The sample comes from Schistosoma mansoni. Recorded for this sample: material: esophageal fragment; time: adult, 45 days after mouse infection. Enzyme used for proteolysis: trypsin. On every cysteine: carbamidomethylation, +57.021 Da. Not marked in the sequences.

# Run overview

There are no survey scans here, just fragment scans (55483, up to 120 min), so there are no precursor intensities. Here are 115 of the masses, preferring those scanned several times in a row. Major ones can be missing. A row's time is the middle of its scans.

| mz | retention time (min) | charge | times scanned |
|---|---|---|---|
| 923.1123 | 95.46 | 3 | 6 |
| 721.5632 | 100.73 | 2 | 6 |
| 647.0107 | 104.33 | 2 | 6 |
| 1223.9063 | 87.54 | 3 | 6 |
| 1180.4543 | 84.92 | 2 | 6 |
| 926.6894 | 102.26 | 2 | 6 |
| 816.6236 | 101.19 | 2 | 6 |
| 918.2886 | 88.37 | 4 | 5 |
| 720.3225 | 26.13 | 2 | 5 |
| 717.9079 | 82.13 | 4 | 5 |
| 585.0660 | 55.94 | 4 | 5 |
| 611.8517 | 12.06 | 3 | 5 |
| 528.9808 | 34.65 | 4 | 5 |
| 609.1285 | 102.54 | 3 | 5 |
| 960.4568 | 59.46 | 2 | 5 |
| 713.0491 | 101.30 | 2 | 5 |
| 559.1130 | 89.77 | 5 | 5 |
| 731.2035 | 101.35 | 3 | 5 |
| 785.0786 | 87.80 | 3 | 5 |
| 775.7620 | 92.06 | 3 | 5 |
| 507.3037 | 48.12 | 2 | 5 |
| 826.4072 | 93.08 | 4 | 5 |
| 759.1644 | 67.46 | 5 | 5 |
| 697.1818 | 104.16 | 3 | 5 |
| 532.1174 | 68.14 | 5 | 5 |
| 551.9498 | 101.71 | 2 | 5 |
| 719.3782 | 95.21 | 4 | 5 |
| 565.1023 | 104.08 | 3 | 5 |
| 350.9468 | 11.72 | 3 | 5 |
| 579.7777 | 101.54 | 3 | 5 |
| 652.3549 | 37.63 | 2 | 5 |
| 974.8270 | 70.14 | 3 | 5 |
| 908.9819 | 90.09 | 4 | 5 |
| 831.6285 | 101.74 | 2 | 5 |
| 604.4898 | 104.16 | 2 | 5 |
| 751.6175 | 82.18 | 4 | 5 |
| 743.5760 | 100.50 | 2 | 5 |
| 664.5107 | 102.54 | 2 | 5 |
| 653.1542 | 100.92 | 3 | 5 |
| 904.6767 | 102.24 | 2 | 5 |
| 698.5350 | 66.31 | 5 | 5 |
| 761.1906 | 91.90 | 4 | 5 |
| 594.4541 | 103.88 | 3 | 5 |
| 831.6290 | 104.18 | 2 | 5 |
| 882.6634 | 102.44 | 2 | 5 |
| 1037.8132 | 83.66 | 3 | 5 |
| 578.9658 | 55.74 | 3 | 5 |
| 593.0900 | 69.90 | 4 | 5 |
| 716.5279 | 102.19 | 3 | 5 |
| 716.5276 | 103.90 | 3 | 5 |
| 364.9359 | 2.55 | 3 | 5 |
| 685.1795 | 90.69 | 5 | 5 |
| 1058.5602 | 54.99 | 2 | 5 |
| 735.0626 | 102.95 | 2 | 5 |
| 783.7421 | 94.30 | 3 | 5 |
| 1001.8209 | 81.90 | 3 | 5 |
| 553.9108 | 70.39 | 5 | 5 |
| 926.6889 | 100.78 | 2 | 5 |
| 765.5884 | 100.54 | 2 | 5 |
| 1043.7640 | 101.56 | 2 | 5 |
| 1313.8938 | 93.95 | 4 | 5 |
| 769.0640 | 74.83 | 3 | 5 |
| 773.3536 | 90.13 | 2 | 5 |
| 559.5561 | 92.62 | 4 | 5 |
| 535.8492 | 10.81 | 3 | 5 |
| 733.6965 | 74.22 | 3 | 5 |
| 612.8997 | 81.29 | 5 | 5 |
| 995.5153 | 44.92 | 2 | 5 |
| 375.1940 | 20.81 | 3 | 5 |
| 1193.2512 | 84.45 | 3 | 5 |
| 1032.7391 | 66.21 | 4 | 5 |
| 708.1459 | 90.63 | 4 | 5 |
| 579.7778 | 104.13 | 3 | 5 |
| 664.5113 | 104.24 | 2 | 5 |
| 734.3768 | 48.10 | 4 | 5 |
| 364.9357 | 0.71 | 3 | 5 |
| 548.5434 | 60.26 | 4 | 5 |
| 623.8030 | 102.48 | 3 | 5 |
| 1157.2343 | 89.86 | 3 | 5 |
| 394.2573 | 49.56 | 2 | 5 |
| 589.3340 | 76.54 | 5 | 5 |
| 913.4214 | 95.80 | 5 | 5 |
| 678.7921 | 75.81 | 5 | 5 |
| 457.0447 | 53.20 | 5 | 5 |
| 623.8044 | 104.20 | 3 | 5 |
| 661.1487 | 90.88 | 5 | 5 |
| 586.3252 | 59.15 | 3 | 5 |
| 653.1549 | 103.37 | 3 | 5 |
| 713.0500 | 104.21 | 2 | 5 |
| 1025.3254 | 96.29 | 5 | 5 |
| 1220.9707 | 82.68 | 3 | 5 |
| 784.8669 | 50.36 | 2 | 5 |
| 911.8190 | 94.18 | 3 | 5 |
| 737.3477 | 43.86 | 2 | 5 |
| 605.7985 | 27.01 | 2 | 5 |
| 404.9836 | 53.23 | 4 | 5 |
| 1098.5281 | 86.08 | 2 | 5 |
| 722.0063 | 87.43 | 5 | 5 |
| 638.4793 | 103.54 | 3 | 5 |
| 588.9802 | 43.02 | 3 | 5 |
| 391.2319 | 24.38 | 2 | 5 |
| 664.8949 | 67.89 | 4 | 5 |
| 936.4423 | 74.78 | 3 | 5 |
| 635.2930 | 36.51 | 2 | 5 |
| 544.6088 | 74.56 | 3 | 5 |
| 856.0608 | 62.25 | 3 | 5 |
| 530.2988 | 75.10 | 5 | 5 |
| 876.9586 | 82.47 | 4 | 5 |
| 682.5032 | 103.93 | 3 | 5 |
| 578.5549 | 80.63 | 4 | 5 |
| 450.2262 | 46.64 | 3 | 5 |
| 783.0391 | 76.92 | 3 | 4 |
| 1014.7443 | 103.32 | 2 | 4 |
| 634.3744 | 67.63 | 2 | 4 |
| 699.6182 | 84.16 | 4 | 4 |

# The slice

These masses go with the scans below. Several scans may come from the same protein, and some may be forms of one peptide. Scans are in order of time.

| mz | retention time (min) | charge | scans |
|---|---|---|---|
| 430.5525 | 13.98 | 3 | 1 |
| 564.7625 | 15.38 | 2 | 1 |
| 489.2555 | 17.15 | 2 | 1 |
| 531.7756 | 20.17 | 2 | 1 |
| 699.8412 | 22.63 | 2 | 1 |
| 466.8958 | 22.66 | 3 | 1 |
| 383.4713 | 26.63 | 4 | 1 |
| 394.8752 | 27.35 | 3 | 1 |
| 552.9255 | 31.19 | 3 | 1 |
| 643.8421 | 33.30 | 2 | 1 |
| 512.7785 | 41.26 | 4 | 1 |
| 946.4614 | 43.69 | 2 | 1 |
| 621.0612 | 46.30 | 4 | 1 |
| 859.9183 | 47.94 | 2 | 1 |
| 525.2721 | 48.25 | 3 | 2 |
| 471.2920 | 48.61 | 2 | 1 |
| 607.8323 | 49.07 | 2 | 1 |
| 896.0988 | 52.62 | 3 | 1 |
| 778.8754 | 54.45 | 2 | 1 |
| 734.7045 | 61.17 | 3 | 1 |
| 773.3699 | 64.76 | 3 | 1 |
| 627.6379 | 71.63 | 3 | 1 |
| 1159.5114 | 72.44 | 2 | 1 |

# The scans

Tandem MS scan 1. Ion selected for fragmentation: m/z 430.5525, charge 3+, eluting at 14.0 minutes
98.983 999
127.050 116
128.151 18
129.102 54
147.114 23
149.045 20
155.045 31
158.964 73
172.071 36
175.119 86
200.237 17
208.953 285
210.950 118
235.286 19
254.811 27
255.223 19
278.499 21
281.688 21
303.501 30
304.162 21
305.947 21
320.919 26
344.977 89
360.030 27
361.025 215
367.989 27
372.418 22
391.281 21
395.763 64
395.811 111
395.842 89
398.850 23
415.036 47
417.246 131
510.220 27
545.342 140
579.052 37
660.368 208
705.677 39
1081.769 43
Assigned peaks:
* 175.12 = y1 +R
* 304.16 = y2 +E
* 417.25 = y3 +L
* 545.34 = y4 +K
* 660.37 = y5 +D
* 172.07 = b2 +GN
* 155.05 = b2-NH3
Proposed sequence: GNTDNKDKLER
Reliability: secure, 99%
Close rivals: none close
Source protein: Phosphate transporter (A0A5K4F443)

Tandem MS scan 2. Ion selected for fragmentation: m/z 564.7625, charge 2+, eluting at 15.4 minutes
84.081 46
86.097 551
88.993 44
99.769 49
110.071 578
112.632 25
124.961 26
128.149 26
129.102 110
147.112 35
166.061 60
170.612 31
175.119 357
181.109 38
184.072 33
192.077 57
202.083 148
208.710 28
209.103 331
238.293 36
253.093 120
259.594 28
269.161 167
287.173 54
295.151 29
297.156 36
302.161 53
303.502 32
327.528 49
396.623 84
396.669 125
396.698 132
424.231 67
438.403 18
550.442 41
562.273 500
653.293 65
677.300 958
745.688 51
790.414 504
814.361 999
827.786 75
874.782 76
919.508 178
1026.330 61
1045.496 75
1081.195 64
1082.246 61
Assigned peaks:
* 175.12 = y1 +R
* 562.27 = y4 +SYH
* 677.30 = y5 +D
* 814.36 = y6 +H
* 202.08 = b3 +GGS
* 295.15 = y2-NH3
* 184.07 = b3-H2O
* 297.16 = b4-H2O
* 253.09 = internal HD
* 86.10 = immonium L/I
* 110.07 = immonium H
Proposed sequence: GGSIHDSYHR
Reliability: secure, 99%
Close rivals: none close
Source protein: Titin (A0A5K4F423)

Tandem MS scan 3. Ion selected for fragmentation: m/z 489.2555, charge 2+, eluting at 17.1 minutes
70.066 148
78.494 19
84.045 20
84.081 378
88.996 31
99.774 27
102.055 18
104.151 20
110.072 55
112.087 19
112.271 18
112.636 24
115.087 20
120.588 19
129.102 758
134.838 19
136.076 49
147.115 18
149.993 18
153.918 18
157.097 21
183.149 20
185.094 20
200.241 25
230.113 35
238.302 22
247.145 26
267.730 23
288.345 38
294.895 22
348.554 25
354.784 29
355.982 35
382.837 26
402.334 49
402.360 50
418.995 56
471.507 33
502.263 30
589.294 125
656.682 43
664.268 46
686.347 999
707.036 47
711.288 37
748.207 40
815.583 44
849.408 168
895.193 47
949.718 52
Assigned peaks: no ion series assigned
Proposed sequence: no reliable match

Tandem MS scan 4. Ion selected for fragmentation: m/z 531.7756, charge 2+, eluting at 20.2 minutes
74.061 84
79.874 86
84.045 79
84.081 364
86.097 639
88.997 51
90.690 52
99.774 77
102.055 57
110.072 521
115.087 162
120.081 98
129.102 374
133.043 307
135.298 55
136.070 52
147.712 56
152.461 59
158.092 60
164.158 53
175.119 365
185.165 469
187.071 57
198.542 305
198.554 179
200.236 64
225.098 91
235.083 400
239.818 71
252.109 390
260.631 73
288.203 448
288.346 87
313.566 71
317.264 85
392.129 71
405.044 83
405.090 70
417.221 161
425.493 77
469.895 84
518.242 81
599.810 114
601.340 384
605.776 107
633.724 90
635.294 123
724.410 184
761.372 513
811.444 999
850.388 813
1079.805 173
Assigned peaks:
* 175.12 = y1 +R
* 288.20 = y2 +L
* 724.41 = y6
* 811.44 = y7 +S
* 252.11 = b2 +NH
* 158.09 = y1-NH3
* 235.08 = b2-NH3
* 84.05 = immonium E-H2O
* 86.10 = immonium L/I
* 102.06 = immonium E
* 110.07 = immonium H
Proposed sequence: NHSGHLELR
Reliability: secure, 98%
Close rivals: none close
Source protein: Titin (A0A5K4F423)

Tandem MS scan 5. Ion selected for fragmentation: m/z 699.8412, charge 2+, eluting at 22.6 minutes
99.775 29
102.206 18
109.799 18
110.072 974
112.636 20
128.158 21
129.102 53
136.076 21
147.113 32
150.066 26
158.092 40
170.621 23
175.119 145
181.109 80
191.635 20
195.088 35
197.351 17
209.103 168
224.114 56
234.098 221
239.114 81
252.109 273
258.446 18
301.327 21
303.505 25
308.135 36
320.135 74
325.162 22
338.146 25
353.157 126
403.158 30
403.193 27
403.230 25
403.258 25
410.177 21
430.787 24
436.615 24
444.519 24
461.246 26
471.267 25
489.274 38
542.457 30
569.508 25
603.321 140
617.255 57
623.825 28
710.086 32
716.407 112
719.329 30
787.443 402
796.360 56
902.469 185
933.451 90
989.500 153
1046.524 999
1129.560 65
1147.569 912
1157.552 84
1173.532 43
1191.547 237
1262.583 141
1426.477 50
Assigned peaks:
* 175.12 = y1 +R
* 489.27 = y5
* 603.32 = y6 +N
* 716.41 = y7 +I
* 787.44 = y8 +A
* 902.47 = y9 +D
* 989.50 = y10 +S
* 1046.52 = y11 +G
* 1147.57 = y12 +T
* 252.11 = b3 +GGH
* 353.16 = b4 +T
* 410.18 = b5 +G
* 796.36 = b9
* 158.09 = y1-NH3
* 471.27 = y5-H2O
* 1129.56 = y12-H2O
* 234.10 = b3-H2O
* 224.11 = a3
* 325.16 = a4
* 195.09 = internal GH
* 239.11 = internal HT
* 110.07 = immonium H
Proposed sequence: GGHTGSDAINSGGIR
Reliability: secure, 99%
Close rivals: none close
Source protein: Titin (A0A5K4F423)
Probably mixed in: HAETELEEAQSR [z=2] - b2 209.10, b3 338.15, y4 461.25, y6 719.33, y10 1191.55, y11 1262.58

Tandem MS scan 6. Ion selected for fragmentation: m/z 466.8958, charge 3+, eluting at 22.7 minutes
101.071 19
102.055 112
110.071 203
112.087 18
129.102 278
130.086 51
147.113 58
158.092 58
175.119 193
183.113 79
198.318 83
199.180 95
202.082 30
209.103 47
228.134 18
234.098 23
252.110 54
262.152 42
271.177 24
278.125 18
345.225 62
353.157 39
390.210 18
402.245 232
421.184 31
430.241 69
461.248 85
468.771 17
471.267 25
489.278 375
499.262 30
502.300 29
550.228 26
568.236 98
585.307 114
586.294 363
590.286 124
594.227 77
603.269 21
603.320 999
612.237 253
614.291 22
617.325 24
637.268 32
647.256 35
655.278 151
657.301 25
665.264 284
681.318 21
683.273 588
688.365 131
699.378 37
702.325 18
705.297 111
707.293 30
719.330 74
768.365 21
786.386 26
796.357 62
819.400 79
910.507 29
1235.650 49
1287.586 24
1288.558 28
The same neutral mass as scan 5, at another charge and at about the same time. Shared peaks include scan 5's b3, b4, b9, y1, y5 and y6.
Assigned peaks:
* 175.12 = y1 +R
* 345.23 = y3 +GI
* 402.25 = y4 +G
* 489.28 = y5 +S
* 603.32 = y6 +N
* 252.11 = b3 +GGH
* 353.16 = b4 +T
* 612.24 = b7 +GSD
* 683.27 = b8 +A
* 796.36 = b9 +I
* 158.09 = y1-NH3
* 271.18 = y2-NH3
* 471.27 = y5-H2O
* 585.31 = y6-H2O
* 586.29 = y6-NH3
* 699.38 = y7-NH3
* 234.10 = b3-H2O
* 594.23 = b7-H2O
* 665.26 = b8-H2O
* 655.28 = a8
* 768.37 = a9
* 202.08 = internal NS
* 228.13 = internal IN
* 110.07 = immonium H
* 112.09 = immonium R-NH3
Proposed sequence: GGHTGSDAINSGGIR
Reliability: secure, 99%
Close rivals: none close
Source protein: Titin (A0A5K4F423)
Probably mixed in: HAETELEEAQSR [z=3] - b2 209.10, y2 262.15, y3 390.21, y4 461.25, b5 568.24, y5 590.29, b6 681.32, y6 719.33

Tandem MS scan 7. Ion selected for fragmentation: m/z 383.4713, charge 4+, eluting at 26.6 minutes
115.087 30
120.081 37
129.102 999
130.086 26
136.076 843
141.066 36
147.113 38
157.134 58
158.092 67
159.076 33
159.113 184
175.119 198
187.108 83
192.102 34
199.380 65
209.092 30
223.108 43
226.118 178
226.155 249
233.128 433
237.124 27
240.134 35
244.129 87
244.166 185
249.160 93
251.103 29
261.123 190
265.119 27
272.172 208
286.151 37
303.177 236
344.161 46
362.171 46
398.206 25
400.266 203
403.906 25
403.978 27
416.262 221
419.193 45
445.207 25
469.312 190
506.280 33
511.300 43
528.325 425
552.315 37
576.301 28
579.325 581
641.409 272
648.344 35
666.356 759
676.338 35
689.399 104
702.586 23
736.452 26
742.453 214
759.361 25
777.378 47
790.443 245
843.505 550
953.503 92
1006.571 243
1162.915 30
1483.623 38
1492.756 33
Assigned peaks:
* 175.12 = y1 +R
* 272.17 = y2 +P
* 400.27 = y3 +K
* 528.33 = y4 +Q
* 641.41 = y5 +L
* 742.45 = y6 +T
* 843.51 = y7 +T
* 1006.57 = y8 +Y
* 552.32 = y9^2+ +P
* 158.09 = y1-NH3
* 511.30 = y4-NH3
* 157.13 = a2
* 344.16 = internal PYT-H2O
* 362.17 = internal PYT
* 576.30 = internal PYTTL
* 136.08 = immonium Y
Proposed sequence: IADKPYTTLQKPR
Reliability: secure, 99%
Close rivals: none close
Source protein: Titin (A0A5K4F423)
Probably mixed in: VPYTGYPKPK [z=3] - y1 147.11, y2 244.17, y4 469.31, y6 689.40, y7 790.44, y8 953.50

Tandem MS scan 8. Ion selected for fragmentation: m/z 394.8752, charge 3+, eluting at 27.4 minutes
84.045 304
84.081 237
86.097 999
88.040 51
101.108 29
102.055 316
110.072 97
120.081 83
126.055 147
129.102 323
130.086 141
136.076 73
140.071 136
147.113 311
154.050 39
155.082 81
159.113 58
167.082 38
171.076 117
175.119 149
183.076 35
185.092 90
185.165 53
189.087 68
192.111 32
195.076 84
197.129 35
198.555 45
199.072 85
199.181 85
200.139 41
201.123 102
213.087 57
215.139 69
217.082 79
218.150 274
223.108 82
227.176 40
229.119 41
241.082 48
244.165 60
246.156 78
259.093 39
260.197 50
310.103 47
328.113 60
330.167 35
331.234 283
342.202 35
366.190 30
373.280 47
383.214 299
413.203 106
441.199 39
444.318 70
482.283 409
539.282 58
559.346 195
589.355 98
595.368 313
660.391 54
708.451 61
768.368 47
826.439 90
Assigned peaks:
* 175.12 = y1 +R
* 246.16 = y2 +A
* 383.21 = y3 +H
* 192.11 = y3^2+
* 482.28 = y4 +V
* 595.37 = y5 +I
* 708.45 = y6 +I
* 217.08 = b2 +ES
* 366.19 = y3-NH3
* 199.07 = b2-H2O
* 328.11 = b3-H2O
* 102.06 = a1
* 189.09 = a2
* 84.05 = immonium E-H2O
* 86.10 = immonium L/I
* 110.07 = immonium H
Proposed sequence: ESEEIIVHAR
Reliability: secure, 99%
Close rivals: none close
Source protein: Titin (A0A5K4F423)

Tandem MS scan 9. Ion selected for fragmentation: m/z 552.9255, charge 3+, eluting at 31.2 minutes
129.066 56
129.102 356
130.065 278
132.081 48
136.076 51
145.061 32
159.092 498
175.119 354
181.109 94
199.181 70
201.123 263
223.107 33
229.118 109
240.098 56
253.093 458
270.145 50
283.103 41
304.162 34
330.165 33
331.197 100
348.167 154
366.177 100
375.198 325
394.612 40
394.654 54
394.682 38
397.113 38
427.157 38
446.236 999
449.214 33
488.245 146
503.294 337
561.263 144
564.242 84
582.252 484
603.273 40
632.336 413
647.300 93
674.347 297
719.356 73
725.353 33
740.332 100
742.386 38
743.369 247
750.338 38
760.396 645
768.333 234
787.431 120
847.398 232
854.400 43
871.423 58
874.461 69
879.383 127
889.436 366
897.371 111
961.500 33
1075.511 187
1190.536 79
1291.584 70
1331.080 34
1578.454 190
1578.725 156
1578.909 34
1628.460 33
Assigned peaks:
* 175.12 = y1 +R
* 304.16 = y2 +E
* 375.20 = y3 +A
* 503.29 = y4 +K
* 632.34 = y5 +E
* 760.40 = y6 +Q
* 889.44 = y7 +E
* 1075.51 = y8 +W
* 1190.54 = y9 +D
* 1291.58 = y10 +T
* 253.09 = b2 +HD
* 366.18 = b3 +I
* 582.25 = b5 +TD
* 768.33 = b6 +W
* 897.37 = b7 +E
* 742.39 = y6-H2O
* 743.37 = y6-NH3
* 871.42 = y7-H2O
* 348.17 = b3-H2O
* 449.21 = b4-H2O
* 564.24 = b5-H2O
* 740.33 = a6
* 201.12 = internal DI-CO
* 229.12 = internal DI
* 330.17 = internal DIT
* 159.09 = immonium W
Proposed sequence: HDITDWEQEKAER
Reliability: secure, 99%
Close rivals: none close
Source protein: Titin (A0A5K4F423)

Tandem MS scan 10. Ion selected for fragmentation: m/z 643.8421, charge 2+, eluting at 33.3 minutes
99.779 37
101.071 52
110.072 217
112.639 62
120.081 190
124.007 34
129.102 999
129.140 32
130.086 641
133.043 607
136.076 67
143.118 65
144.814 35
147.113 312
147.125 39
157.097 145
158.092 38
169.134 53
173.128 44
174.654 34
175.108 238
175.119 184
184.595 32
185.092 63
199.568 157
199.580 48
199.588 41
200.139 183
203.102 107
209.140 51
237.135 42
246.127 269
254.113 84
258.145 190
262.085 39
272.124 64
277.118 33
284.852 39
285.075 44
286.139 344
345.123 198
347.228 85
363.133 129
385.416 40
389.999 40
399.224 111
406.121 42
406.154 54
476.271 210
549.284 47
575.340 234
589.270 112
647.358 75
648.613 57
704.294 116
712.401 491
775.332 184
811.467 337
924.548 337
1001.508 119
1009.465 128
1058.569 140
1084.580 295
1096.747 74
Assigned peaks:
* 147.11 = y1 +K
* 347.23 = y3 +SI
* 476.27 = y4 +E
* 575.34 = y5 +V
* 712.40 = y6 +H
* 811.47 = y7 +V
* 924.55 = y8 +I
* 1084.58 = y9 +C
* 203.10 = b2 +TT
* 363.13 = b3 +C
* 129.10 = y1-H2O
* 130.09 = y1-NH3
* 185.09 = b2-H2O
* 345.12 = b3-H2O
* 175.11 = a2
* 209.14 = internal VH-CO
* 237.14 = internal VH
* 262.09 = internal TC
* 110.07 = immonium H
* 133.04 = immonium C(cam)
Proposed sequence: TTCIVHVESIK
Reliability: secure, 99%
Close rivals: none close
Source protein: Titin (A0A5K4F423)

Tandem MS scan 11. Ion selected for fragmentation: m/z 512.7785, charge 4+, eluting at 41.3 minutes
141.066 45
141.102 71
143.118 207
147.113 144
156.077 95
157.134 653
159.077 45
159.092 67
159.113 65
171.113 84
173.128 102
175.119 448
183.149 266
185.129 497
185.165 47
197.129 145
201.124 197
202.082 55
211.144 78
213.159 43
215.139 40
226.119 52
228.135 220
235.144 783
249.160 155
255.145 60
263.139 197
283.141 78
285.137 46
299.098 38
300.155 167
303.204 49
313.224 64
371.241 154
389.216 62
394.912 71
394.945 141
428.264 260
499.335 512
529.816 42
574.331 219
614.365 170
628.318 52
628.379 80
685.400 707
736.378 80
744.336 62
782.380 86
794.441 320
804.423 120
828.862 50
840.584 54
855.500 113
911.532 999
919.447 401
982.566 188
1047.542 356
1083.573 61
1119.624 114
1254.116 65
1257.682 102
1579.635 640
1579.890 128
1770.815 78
Assigned peaks:
* 175.12 = y1 +R
* 371.24 = y3 +PV
* 499.34 = y4 +K
* 614.37 = y5 +D
* 911.53 = y8 +PTV
* 982.57 = y9 +A
* 1119.62 = y10 +H
* 185.13 = b2 +IA
* 157.13 = a2
* 300.16 = internal LAD
Proposed sequence: IALADLGQM(ox)HAPTVDKPVR
Reliability: probable, 90%
Close rivals: none close
Source protein: Titin (A0A5K4F423)

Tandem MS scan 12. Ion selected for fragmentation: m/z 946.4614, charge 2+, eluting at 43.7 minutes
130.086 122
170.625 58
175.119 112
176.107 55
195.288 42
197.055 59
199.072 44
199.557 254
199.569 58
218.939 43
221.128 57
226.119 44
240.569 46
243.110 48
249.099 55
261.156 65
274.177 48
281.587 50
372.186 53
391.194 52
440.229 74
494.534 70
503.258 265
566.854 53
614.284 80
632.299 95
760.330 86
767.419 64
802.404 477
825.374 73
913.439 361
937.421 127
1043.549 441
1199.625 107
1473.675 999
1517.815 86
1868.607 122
Assigned peaks:
* 261.16 = y2 +NK
* 503.26 = y4 +NQ
* 632.30 = y5 +E
* 802.40 = y7 +GL
* 1043.55 = y9 +IQ
* 130.09 = y1-NH3
* 372.19 = y3-NH3
* 614.28 = y5-H2O
* 913.44 = y8-NH3
* 221.13 = a2
* 243.11 = internal NQ
Proposed sequence: FTSENNGVIQGLENQNK
Reliability: probable, 90%
Close rivals: none close
Source protein: Phosphate transporter (A0A5K4F443)

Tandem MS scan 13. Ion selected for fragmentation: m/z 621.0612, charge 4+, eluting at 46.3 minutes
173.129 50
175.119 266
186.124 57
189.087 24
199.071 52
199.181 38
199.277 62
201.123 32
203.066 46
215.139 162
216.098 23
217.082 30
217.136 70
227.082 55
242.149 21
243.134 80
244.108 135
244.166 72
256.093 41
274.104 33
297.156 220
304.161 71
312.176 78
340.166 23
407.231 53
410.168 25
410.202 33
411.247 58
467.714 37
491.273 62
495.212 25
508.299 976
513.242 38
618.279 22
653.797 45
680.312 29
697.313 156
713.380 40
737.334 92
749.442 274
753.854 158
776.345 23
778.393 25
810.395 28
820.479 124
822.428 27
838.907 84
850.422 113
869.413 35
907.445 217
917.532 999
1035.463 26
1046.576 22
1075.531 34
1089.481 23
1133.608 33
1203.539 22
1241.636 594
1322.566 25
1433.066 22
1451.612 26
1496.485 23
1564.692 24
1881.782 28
Assigned peaks:
* 175.12 = y1 +R
* 312.18 = y2 +H
* 411.25 = y3 +V
* 508.30 = y4 +P
* 749.44 = y6 +QL
* 820.48 = y7 +A
* 917.53 = y8 +P
* 1046.58 = y9 +E
* 1133.61 = y10 +S
* 243.13 = b2 +LE
* 680.31 = b5 +NWH
* 737.33 = b6 +G
* 850.42 = b7 +L
* 907.45 = b8 +G
* 1075.53 = b10 +PA
* 1564.69 = b15
* 491.27 = y4-NH3
* 215.14 = a2
* 822.43 = a7
* 189.09 = internal SE-CO
* 199.07 = internal SE-H2O
* 203.07 = internal SD
* 217.08 = internal SE
* 242.15 = internal QL
* 256.09 = internal ASD-H2O
* 274.10 = internal ASD
* 297.16 = internal PAQ
* 495.21 = internal NWHG
Proposed sequence: LENWHGLGPASDASEPAQLPVHR
Reliability: secure, 99%
Close rivals: none close
Source protein: Titin (A0A5K4F423)

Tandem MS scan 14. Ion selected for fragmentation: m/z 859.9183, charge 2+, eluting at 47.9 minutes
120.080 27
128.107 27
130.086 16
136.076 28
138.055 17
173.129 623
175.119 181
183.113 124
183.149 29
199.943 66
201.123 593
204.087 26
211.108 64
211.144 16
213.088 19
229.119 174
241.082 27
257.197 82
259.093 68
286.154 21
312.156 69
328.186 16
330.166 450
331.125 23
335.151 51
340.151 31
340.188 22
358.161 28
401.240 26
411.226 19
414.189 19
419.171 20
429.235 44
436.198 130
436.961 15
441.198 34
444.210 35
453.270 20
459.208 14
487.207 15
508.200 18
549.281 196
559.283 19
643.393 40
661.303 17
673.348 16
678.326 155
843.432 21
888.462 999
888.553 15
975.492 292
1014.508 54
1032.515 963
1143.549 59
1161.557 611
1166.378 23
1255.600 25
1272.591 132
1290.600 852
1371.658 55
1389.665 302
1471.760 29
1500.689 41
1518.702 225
Assigned peaks:
* 175.12 = y1 +R
* 335.15 = y2 +C
* 436.20 = y3 +T
* 549.28 = y4 +L
* 678.33 = y5 +E
* 888.46 = y7 +PI
* 975.49 = y8 +S
* 1032.52 = y9 +G
* 1161.56 = y10 +E
* 1290.60 = y11 +E
* 1389.67 = y12 +V
* 1518.70 = y13 +E
* 201.12 = b2 +TV
* 330.17 = b3 +E
* 429.24 = b4 +V
* 419.17 = y3-NH3
* 661.30 = y5-NH3
* 1014.51 = y9-H2O
* 1143.55 = y10-H2O
* 1272.59 = y11-H2O
* 1371.66 = y12-H2O
* 1500.69 = y13-H2O
* 183.11 = b2-H2O
* 312.16 = b3-H2O
* 411.23 = b4-H2O
* 173.13 = a2
* 401.24 = a4
* 183.15 = internal PI-CO
* 211.11 = internal VE-H2O
* 211.14 = internal PI
* 229.12 = internal VE
* 241.08 = internal EE-H2O
* 259.09 = internal EE
* 328.19 = internal VEV
* 340.15 = internal EVE-H2O
* 340.19 = internal PIE
* 358.16 = internal EVE
* 453.27 = internal PIEL
* 487.21 = internal EVEE
Proposed sequence: TVEVEEGSPIELTCR
Reliability: secure, 99%
Close rivals: none close
Source protein: Titin (A0A5K4F423)

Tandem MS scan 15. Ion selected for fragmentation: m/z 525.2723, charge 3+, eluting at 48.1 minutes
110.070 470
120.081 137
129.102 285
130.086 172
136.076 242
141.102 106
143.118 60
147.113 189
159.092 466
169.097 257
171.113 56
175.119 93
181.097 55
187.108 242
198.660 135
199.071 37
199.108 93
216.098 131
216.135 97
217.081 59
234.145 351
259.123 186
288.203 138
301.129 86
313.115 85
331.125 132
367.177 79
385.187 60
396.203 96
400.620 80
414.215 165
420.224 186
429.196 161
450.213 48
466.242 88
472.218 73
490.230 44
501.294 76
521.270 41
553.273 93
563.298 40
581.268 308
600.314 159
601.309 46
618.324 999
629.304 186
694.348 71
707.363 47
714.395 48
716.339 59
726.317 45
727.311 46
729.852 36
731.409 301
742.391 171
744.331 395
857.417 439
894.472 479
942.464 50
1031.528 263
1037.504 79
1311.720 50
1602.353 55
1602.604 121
Assigned peaks:
* 147.11 = y1 +K
* 234.15 = y2 +S
* 420.22 = y3 +W
* 521.27 = y4 +T
* 618.32 = y5 +P
* 731.41 = y6 +I
* 894.47 = y7 +Y
* 1031.53 = y8 +H
* 129.10 = y1-H2O
* 130.09 = y1-NH3
* 216.14 = y2-H2O
* 600.31 = y5-H2O
* 187.11 = a2
* 171.11 = internal PT-CO
* 181.10 = internal PT-H2O
* 199.07 = internal DT-H2O
* 199.11 = internal PT
* 216.10 = internal TN
* 217.08 = internal DT
* 301.13 = internal HY
* 313.12 = internal DTN-H2O
* 331.13 = internal DTN
* 367.18 = internal PTW-H2O
* 385.19 = internal PTW
* 414.22 = internal LHY
* 466.24 = internal TNLH
* 472.22 = internal PTWS
* 110.07 = immonium H
* 136.08 = immonium Y
* 159.09 = immonium W
Proposed sequence: VDTNLHYIPTWSK
Reliability: secure, 99%
Close rivals: none close
Source protein: Titin (A0A5K4F423)

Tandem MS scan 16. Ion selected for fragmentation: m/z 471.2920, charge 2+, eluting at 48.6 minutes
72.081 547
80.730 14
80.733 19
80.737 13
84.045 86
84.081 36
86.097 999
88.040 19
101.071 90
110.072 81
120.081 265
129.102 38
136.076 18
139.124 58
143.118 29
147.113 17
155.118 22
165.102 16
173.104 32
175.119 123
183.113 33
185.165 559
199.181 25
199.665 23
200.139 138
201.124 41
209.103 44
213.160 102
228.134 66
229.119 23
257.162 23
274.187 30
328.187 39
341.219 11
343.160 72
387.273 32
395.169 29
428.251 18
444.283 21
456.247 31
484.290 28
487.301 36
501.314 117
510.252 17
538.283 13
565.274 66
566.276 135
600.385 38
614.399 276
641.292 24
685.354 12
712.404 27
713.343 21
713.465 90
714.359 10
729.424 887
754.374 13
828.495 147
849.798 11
Assigned peaks:
* 175.12 = y1 +R
* 274.19 = y2 +V
* 387.27 = y3 +I
* 501.31 = y4 +N
* 614.40 = y5 +L
* 729.42 = y6 +D
* 828.50 = y7 +V
* 213.16 = b2 +LV
* 328.19 = b3 +D
* 257.16 = y2-NH3
* 484.29 = y4-NH3
* 712.40 = y6-NH3
* 538.28 = b5-NH3
* 185.17 = a2
* 200.14 = internal LN-CO
* 201.12 = internal DL-CO
* 228.13 = internal LN
* 229.12 = internal DL
* 341.22 = internal LNI
* 343.16 = internal DLN
* 456.25 = internal DLNI
* 72.08 = immonium V
* 86.10 = immonium L/I
* 88.04 = immonium D
Proposed sequence: LVDLNIVR
Reliability: secure, 99%
Close rivals: none close
Source protein: NADH dehydrogenase [ubiquinone] 1 beta subcomplex subunit 10 (G4VK46)

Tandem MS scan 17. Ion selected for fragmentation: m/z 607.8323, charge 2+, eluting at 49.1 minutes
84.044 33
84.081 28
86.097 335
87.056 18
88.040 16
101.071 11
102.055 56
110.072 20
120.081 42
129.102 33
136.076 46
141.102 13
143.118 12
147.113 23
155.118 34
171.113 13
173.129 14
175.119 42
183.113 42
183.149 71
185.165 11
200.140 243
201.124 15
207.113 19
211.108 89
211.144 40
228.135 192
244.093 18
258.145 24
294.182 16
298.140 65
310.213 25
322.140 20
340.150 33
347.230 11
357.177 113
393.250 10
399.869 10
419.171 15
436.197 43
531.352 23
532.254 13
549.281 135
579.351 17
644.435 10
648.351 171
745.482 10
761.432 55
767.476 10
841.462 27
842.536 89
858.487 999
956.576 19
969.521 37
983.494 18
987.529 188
Assigned peaks:
* 175.12 = y1 +R
* 436.20 = y3 +CT
* 549.28 = y4 +L
* 648.35 = y5 +V
* 761.43 = y6 +I
* 858.49 = y7 +P
* 987.53 = y8 +E
* 228.14 = b2 +NL
* 357.18 = b3 +E
* 419.17 = y3-NH3
* 532.25 = y4-NH3
* 841.46 = y7-NH3
* 969.52 = y8-H2O
* 211.11 = b2-NH3
* 340.15 = b3-NH3
* 87.06 = a1
* 200.14 = a2
* 183.15 = internal PI-CO
* 211.14 = internal PI
* 310.21 = internal PIV
* 84.04 = immonium E-H2O
* 86.10 = immonium L/I
* 102.06 = immonium E
Proposed sequence: NLEPIVLCTR
Reliability: secure, 99%
Close rivals: none close
Source protein: Titin (A0A5K4F423)

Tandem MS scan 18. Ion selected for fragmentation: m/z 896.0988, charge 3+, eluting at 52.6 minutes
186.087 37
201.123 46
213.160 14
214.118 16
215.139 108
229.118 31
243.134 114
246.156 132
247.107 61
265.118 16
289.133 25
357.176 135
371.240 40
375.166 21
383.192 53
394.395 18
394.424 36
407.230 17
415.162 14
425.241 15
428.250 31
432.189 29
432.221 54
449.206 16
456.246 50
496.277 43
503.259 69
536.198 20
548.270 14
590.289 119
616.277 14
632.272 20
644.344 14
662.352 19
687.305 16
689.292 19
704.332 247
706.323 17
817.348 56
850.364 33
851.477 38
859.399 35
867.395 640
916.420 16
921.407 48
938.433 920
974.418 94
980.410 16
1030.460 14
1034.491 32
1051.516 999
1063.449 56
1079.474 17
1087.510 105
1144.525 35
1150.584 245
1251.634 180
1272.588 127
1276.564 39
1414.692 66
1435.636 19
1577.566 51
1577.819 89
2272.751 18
Assigned peaks:
* 246.16 = y2 +AR
* 432.22 = y4 +GE
* 503.26 = y5 +A
* 590.29 = y6 +S
* 704.33 = y7 +N
* 867.40 = y8 +Y
* 938.43 = y9 +A
* 1051.52 = y10 +I
* 1150.58 = y11 +V
* 1251.63 = y12 +T
* 1414.69 = y13 +Y
* 243.13 = b2 +IE
* 357.18 = b3 +N
* 456.25 = b4 +V
* 616.28 = b5 +C
* 859.40 = b7 +KD
* 974.42 = b8 +D
* 1087.51 = b9 +L
* 1144.53 = b10 +G
* 1272.59 = b11 +Q
* 687.31 = y7-NH3
* 850.36 = y8-NH3
* 921.41 = y9-NH3
* 1034.49 = y10-NH3
* 215.14 = a2
* 428.25 = a4
* 186.09 = internal GQ
* 201.12 = internal TV
* 213.16 = internal VI
* 214.12 = internal NV
* 229.12 = internal DL
* 247.11 = internal YT-H2O
* 265.12 = internal YT
* 289.13 = internal CK
Proposed sequence: IENVCKDDLGQYTVIAYNSAGEAR
Reliability: secure, 99%
Close rivals: none close
Source protein: Titin (A0A5K4F423)

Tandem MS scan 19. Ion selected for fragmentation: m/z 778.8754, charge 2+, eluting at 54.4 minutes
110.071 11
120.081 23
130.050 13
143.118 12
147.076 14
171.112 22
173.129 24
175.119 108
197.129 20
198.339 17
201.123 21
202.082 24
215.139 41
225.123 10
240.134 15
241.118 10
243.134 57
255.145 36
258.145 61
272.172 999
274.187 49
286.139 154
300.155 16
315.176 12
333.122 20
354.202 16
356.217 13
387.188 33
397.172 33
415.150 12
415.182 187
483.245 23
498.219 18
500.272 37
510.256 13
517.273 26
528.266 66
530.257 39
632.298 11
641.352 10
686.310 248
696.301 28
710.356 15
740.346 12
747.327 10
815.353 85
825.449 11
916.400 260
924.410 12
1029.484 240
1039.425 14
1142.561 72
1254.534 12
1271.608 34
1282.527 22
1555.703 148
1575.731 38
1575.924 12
Assigned peaks:
* 175.12 = y1 +R
* 272.17 = y2 +P
* 686.31 = y6
* 815.35 = y7 +E
* 916.40 = y8 +T
* 1029.48 = y9 +L
* 1142.56 = y10 +I
* 1271.61 = y11 +E
* 286.14 = b3 +DGI
* 415.18 = b4 +E
* 528.27 = b5 +I
* 641.35 = b6 +L
* 255.15 = y2-NH3
* 397.17 = b4-H2O
* 510.26 = b5-H2O
* 258.15 = a3
* 387.19 = a4
* 500.27 = a5
* 143.12 = internal GI-CO
* 171.11 = internal GI
* 197.13 = internal LT-H2O
* 215.14 = internal LT
* 225.12 = internal IE-H2O
* 243.13 = internal IE
* 300.16 = internal GIE
* 356.22 = internal IEI
Proposed sequence: DGIEILTEPSDDPR
Reliability: secure, 99%
Close rivals: none close
Source protein: Titin (A0A5K4F423)

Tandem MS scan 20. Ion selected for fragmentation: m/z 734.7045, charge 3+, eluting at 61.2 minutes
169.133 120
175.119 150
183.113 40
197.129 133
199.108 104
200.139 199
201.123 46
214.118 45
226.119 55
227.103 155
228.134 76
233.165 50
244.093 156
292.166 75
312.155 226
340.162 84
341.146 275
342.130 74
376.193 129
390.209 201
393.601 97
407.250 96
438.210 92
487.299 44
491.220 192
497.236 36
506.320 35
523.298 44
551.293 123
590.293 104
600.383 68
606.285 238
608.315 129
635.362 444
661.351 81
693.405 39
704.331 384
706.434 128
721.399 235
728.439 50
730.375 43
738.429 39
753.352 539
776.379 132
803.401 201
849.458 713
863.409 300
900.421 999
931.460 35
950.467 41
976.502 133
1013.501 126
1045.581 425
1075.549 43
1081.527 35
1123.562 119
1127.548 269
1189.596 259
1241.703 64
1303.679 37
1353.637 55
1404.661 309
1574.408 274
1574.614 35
Assigned peaks:
* 175.12 = y1 +R
* 390.21 = y3 +QS
* 606.29 = y5 +TD
* 753.35 = y6 +F
* 900.42 = y7 +F
* 1013.50 = y8 +I
* 1127.55 = y9 +N
* 1353.64 = y11 +PE
* 438.21 = b5
* 551.29 = b6 +L
* 608.32 = b7 +G
* 721.40 = b8 +L
* 849.46 = b9 +Q
* 1075.55 = b11 +PE
* 1189.60 = b12 +N
* 523.30 = a6
* 693.41 = a8
* 199.11 = internal PE-CO
* 200.14 = internal NI-CO
* 214.12 = internal GGV
* 226.12 = internal QP
* 227.10 = internal PE
* 228.13 = internal NI
* 244.09 = internal EN
* 341.15 = internal PEN
Proposed sequence: SGGVHLGLQPENIFFTDQSR
Reliability: secure, 99%
Close rivals: none close
Source protein: Titin (A0A5K4F423)
Probably mixed in: RLHVEVPVDPVYKPEDLFVNVDSNR [z=4] - y3 376.19, b3 407.25, y4 491.22, b4 506.32, y5 590.29, b5 635.36, y6 704.33, y7 803.40, y8 950.47, b9 1045.58, b11 1241.70

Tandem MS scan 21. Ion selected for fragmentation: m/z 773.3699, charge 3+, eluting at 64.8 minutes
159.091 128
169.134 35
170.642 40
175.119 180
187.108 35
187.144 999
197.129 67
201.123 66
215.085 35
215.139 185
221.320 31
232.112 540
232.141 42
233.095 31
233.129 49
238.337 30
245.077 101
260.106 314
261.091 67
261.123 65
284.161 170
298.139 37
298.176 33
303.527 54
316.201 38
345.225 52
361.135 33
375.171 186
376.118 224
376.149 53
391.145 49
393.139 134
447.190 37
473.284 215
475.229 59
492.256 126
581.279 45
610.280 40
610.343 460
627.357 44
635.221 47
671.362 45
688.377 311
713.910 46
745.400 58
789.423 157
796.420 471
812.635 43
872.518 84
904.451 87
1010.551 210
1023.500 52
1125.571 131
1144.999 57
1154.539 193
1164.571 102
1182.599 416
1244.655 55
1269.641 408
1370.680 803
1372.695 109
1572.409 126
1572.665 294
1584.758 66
Assigned peaks:
* 175.12 = y1 +R
* 232.14 = y2 +G
* 345.23 = y3 +L
* 473.28 = y4 +Q
* 610.34 = y5 +H
* 796.42 = y6 +W
* 1010.55 = y8 +TL
* 1125.57 = y9 +D
* 1182.60 = y10 +G
* 1269.64 = y11 +S
* 1370.68 = y12 +T
* 215.14 = b2 +TI
* 375.17 = b3 +C
* 197.13 = b2-H2O
* 187.14 = a2
* 201.12 = internal VT
* 232.11 = internal CV-CO
* 233.10 = internal ME-CO
* 245.08 = internal ED
* 260.11 = internal CV
* 261.09 = internal ME
* 361.14 = internal TSGD
* 376.12 = internal MED
* 391.15 = internal CVM
* 159.09 = immonium W
Proposed sequence: TICVMEDVTSGDTLWHQLGR
Reliability: secure, 99%
Close rivals: none close
Source protein: Titin (A0A5K4F423)

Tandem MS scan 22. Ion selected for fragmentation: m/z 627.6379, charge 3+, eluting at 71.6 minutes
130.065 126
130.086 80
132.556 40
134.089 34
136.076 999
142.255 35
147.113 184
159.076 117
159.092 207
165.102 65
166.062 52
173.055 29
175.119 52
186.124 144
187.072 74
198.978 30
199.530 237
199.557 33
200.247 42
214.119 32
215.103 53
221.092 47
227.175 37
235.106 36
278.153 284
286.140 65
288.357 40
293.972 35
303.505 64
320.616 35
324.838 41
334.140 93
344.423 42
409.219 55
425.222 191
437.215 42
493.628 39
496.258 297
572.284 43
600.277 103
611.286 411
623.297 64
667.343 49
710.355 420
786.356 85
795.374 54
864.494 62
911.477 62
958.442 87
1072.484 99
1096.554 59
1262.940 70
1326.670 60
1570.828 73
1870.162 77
Assigned peaks:
* 147.11 = y1 +K
* 278.15 = y2 +M
* 425.22 = y3 +F
* 496.26 = y4 +A
* 611.29 = y5 +D
* 710.36 = y6 +V
* 221.09 = b2 +YG
* 600.28 = b5 +ELH
* 786.36 = b6 +W
* 958.44 = b8 +TA
* 1072.48 = b9 +N
* 130.09 = y1-NH3
* 572.28 = a5
* 159.08 = internal GE-CO
* 186.12 = internal NV-CO
* 187.07 = internal GE
* 214.12 = internal NV
* 215.10 = internal VD
* 286.14 = internal VDA
* 334.14 = internal DAF
* 437.22 = internal GELH
* 136.08 = immonium Y
* 159.09 = immonium W
Proposed sequence: YGELHWTANVVDAFMK
Reliability: secure, 99%
Close rivals: none close
Source protein: NADH dehydrogenase [ubiquinone] 1 beta subcomplex subunit 10 (G4VK46)

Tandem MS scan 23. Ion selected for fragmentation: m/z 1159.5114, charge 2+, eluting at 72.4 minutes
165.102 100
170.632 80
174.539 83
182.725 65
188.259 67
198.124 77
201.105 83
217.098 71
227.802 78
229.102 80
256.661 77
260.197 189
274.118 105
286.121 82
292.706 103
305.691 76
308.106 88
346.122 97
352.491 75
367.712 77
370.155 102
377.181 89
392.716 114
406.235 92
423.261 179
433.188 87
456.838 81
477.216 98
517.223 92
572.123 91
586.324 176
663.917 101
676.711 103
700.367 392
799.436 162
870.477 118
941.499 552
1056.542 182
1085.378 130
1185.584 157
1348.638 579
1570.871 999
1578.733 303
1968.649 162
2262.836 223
Assigned peaks:
* 260.20 = y2 +IK
* 423.26 = y3 +Y
* 586.32 = y4 +Y
* 700.37 = y5 +N
* 799.44 = y6 +V
* 870.48 = y7 +A
* 941.50 = y8 +A
* 1056.54 = y9 +D
* 1185.58 = y10 +E
* 1348.64 = y11 +Y
* 1578.73 = y13 +TE
* 308.11 = b2 +FC
* 406.24 = y3-NH3
* 201.11 = internal PM-CO
* 229.10 = internal PM
* 286.12 = internal GPM
* 377.18 = internal VNY
* 433.19 = internal GPMF
* 477.22 = internal PMFT
Proposed sequence: FCGPMFTEYEDAAVNYYIK
Reliability: secure, 99%
Close rivals: none close
Source protein: NADH dehydrogenase [ubiquinone] 1 beta subcomplex subunit 10 (G4VK46)

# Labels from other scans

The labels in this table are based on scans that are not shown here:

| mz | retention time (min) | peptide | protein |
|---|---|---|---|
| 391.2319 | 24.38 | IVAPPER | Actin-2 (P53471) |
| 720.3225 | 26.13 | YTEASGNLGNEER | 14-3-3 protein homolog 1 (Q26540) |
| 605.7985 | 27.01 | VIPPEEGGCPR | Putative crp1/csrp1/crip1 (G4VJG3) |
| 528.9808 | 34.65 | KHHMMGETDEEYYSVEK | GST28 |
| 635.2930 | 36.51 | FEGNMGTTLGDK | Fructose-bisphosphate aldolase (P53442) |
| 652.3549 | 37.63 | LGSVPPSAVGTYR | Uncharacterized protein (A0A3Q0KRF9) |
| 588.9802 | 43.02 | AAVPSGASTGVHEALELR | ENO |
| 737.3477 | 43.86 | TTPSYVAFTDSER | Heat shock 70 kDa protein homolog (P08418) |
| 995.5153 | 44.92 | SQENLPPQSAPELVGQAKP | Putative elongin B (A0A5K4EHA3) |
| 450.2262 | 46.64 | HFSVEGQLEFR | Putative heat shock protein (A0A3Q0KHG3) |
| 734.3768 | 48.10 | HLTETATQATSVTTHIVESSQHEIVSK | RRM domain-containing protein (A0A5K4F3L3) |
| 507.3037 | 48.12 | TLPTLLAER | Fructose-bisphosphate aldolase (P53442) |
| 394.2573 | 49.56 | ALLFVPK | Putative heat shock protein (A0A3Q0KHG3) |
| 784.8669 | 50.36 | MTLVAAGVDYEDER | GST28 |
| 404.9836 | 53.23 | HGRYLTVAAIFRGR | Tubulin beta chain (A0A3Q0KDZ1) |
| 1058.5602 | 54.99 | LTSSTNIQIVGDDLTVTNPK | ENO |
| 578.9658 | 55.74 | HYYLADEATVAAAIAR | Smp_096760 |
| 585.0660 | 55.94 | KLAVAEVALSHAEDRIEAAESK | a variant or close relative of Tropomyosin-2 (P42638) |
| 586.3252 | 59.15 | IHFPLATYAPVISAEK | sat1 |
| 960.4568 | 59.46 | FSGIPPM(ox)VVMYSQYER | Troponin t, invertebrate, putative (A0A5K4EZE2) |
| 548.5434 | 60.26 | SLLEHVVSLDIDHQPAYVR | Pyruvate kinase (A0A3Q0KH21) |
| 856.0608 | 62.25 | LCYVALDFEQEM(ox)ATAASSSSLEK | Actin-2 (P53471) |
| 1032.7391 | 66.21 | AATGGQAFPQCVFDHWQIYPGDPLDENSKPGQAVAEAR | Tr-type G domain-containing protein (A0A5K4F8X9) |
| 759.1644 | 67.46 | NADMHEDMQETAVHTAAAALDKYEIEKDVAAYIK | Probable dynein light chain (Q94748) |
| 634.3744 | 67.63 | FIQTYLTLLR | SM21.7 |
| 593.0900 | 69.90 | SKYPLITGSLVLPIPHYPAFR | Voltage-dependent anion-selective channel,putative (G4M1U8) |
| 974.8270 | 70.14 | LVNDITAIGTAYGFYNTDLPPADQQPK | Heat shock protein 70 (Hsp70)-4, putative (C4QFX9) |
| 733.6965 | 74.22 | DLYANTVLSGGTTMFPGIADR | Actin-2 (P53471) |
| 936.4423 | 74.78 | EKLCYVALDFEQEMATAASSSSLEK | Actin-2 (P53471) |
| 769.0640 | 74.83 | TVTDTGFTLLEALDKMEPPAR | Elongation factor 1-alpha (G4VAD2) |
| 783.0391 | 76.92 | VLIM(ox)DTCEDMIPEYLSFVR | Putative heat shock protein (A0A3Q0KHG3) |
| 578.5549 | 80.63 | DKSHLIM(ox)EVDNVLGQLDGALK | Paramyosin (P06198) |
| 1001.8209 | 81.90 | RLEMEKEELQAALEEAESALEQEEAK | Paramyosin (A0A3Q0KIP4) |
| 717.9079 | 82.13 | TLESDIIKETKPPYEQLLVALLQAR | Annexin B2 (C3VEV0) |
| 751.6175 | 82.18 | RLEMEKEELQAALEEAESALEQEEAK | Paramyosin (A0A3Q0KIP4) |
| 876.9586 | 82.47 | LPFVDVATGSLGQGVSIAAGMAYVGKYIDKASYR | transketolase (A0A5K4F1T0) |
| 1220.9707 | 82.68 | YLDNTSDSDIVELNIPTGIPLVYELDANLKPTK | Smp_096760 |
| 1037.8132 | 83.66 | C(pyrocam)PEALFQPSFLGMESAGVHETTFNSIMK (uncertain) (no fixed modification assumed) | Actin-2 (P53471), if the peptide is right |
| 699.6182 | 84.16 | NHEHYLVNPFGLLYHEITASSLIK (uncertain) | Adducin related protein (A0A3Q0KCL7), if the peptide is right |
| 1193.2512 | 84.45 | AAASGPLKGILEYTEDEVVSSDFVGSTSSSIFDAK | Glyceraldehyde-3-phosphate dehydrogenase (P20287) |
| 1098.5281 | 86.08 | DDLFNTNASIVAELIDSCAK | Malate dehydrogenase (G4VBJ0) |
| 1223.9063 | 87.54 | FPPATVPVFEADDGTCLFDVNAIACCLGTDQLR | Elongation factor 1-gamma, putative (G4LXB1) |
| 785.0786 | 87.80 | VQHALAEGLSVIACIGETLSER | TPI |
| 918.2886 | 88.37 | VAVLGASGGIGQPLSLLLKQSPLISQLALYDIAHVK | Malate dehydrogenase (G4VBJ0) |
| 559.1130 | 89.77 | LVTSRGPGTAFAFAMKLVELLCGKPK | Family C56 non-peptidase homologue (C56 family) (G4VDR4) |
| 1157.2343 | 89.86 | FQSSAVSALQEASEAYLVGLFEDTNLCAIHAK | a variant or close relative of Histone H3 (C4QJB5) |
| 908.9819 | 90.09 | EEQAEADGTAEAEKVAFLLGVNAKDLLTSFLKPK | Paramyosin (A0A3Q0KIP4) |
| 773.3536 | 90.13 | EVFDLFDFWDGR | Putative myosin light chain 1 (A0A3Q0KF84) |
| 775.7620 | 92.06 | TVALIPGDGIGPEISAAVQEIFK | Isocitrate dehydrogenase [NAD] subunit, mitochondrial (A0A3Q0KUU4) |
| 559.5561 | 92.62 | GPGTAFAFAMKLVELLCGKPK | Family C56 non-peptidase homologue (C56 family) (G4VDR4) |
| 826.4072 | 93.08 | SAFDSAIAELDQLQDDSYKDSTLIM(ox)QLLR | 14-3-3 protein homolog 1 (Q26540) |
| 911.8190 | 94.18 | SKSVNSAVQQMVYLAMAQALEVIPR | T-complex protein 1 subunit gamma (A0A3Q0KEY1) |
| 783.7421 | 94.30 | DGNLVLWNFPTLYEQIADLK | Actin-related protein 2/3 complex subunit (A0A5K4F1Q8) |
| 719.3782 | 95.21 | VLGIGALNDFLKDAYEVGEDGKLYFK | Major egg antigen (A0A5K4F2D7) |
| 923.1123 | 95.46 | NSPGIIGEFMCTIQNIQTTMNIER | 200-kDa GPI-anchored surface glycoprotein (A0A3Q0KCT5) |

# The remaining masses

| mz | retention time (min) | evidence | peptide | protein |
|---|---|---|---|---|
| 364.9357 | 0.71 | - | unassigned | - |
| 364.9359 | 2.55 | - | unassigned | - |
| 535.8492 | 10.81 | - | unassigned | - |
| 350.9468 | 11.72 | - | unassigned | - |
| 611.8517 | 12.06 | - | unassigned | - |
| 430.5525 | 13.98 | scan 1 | GNTDNKDKLER | Phosphate transporter (A0A5K4F443) |
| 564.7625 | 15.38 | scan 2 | GGSIHDSYHR | Titin (A0A5K4F423) |
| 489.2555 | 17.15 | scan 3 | unassigned | - |
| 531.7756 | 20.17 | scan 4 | NHSGHLELR | Titin (A0A5K4F423) |
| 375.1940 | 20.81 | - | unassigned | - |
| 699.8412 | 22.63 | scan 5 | GGHTGSDAINSGGIR | Titin (A0A5K4F423) |
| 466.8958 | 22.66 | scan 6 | GGHTGSDAINSGGIR | Titin (A0A5K4F423) |
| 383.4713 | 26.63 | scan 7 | IADKPYTTLQKPR | Titin (A0A5K4F423) |
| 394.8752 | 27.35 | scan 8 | ESEEIIVHAR | Titin (A0A5K4F423) |
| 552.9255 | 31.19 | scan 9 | HDITDWEQEKAER | Titin (A0A5K4F423) |
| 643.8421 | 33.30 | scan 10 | TTCIVHVESIK | Titin (A0A5K4F423) |
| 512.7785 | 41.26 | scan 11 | IALADLGQM(ox)HAPTVDKPVR | Titin (A0A5K4F423) |
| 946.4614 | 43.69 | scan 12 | FTSENNGVIQGLENQNK | Phosphate transporter (A0A5K4F443) |
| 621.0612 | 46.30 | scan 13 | LENWHGLGPASDASEPAQLPVHR | Titin (A0A5K4F423) |
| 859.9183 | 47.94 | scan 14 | TVEVEEGSPIELTCR | Titin (A0A5K4F423) |
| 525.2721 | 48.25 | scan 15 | VDTNLHYIPTWSK | Titin (A0A5K4F423) |
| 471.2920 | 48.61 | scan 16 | LVDLNIVR | NADH dehydrogenase [ubiquinone] 1 beta subcomplex subunit 10 (G4VK46) |
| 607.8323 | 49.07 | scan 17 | NLEPIVLCTR | Titin (A0A5K4F423) |
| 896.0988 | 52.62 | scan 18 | IENVCKDDLGQYTVIAYNSAGEAR | Titin (A0A5K4F423) |
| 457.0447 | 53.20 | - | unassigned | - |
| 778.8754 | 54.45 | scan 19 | DGIEILTEPSDDPR | Titin (A0A5K4F423) |
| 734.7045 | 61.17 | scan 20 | SGGVHLGLQPENIFFTDQSR | Titin (A0A5K4F423) |
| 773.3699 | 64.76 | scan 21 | TICVMEDVTSGDTLWHQLGR | Titin (A0A5K4F423) |
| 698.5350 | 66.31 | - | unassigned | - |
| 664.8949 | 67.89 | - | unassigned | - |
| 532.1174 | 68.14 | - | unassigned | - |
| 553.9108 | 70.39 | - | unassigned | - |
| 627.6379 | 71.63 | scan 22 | YGELHWTANVVDAFMK | NADH dehydrogenase [ubiquinone] 1 beta subcomplex subunit 10 (G4VK46) |
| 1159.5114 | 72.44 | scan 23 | FCGPMFTEYEDAAVNYYIK | NADH dehydrogenase [ubiquinone] 1 beta subcomplex subunit 10 (G4VK46) |
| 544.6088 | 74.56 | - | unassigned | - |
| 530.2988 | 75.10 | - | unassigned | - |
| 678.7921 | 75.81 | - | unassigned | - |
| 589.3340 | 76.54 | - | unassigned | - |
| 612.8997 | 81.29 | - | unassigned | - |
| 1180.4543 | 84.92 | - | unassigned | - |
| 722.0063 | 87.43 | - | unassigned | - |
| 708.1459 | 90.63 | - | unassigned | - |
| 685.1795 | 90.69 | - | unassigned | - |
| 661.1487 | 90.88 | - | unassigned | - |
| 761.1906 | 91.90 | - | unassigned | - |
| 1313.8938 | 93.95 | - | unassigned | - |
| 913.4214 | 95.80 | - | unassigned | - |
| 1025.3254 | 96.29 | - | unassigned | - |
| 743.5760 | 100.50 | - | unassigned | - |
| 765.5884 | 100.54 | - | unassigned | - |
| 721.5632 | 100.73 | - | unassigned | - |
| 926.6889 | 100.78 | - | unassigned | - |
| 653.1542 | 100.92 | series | likely a PEG-type polymer or detergent, in a series with steps of C2H4O | - |
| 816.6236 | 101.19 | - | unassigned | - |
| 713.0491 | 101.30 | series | likely a PEG-type polymer or detergent, in a series with steps of C2H4O | - |
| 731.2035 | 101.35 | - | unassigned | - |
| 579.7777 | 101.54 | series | likely a PEG-type polymer or detergent, in a series with steps of C2H4O | - |
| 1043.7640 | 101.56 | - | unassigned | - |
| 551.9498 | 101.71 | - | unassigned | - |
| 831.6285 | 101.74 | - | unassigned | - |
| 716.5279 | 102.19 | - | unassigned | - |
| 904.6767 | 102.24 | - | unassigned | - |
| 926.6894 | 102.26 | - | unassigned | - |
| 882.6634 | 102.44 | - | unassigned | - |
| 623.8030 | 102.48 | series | likely a PEG-type polymer or detergent, in a series with steps of C2H4O | - |
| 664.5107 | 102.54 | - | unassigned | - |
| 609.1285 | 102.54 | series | likely a PEG-type polymer or detergent, in a series with steps of C2H4O | - |
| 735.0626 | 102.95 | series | likely a PEG-type polymer or detergent, in a series with steps of C2H4O | - |
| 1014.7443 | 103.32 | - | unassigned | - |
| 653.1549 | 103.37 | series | likely a PEG-type polymer or detergent, in a series with steps of C2H4O | - |
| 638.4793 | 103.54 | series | likely a PEG-type polymer or detergent, in a series with steps of C2H4O | - |
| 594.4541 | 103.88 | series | likely a PEG-type polymer or detergent, in a series with steps of C2H4O | - |
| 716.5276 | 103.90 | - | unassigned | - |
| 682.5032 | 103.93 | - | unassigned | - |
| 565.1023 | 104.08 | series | likely a PEG-type polymer or detergent, in a series with steps of C2H4O | - |
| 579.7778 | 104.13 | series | likely a PEG-type polymer or detergent, in a series with steps of C2H4O | - |
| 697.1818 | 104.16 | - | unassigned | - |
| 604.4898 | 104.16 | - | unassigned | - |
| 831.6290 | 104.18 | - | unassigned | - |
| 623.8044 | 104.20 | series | likely a PEG-type polymer or detergent, in a series with steps of C2H4O | - |
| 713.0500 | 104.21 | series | likely a PEG-type polymer or detergent, in a series with steps of C2H4O | - |
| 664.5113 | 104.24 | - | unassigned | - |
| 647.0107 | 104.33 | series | likely a PEG-type polymer or detergent, in a series with steps of C2H4O | - |

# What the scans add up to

- Scans 1 and 12: 2 peptides of Phosphate transporter (A0A5K4F443). These scans cover residues 320-347 of its 587 residues.
- Scans 2, 4, 5, 6, 7, 8, 9, 10, 11, 13, 14, 15, 17, 18, 19, 20 and 21: 16 peptides of Titin (A0A5K4F423). These scans cover residues 7242-7254, 7329-7351, 7460-7472, 7498-7517, 7543-7562, 7565-7583, 7765-7774, 7786-7795, 8152-8166, 8206-8219, 8224-8256, 8360-8370, 8428-8455 and 8505-8514 of its 8564 residues.
- Scans 16, 22 and 23: 3 peptides of NADH dehydrogenase [ubiquinone] 1 beta subcomplex subunit 10 (G4VK46). These scans cover residues 93-100 and 123-157 of its 213 residues.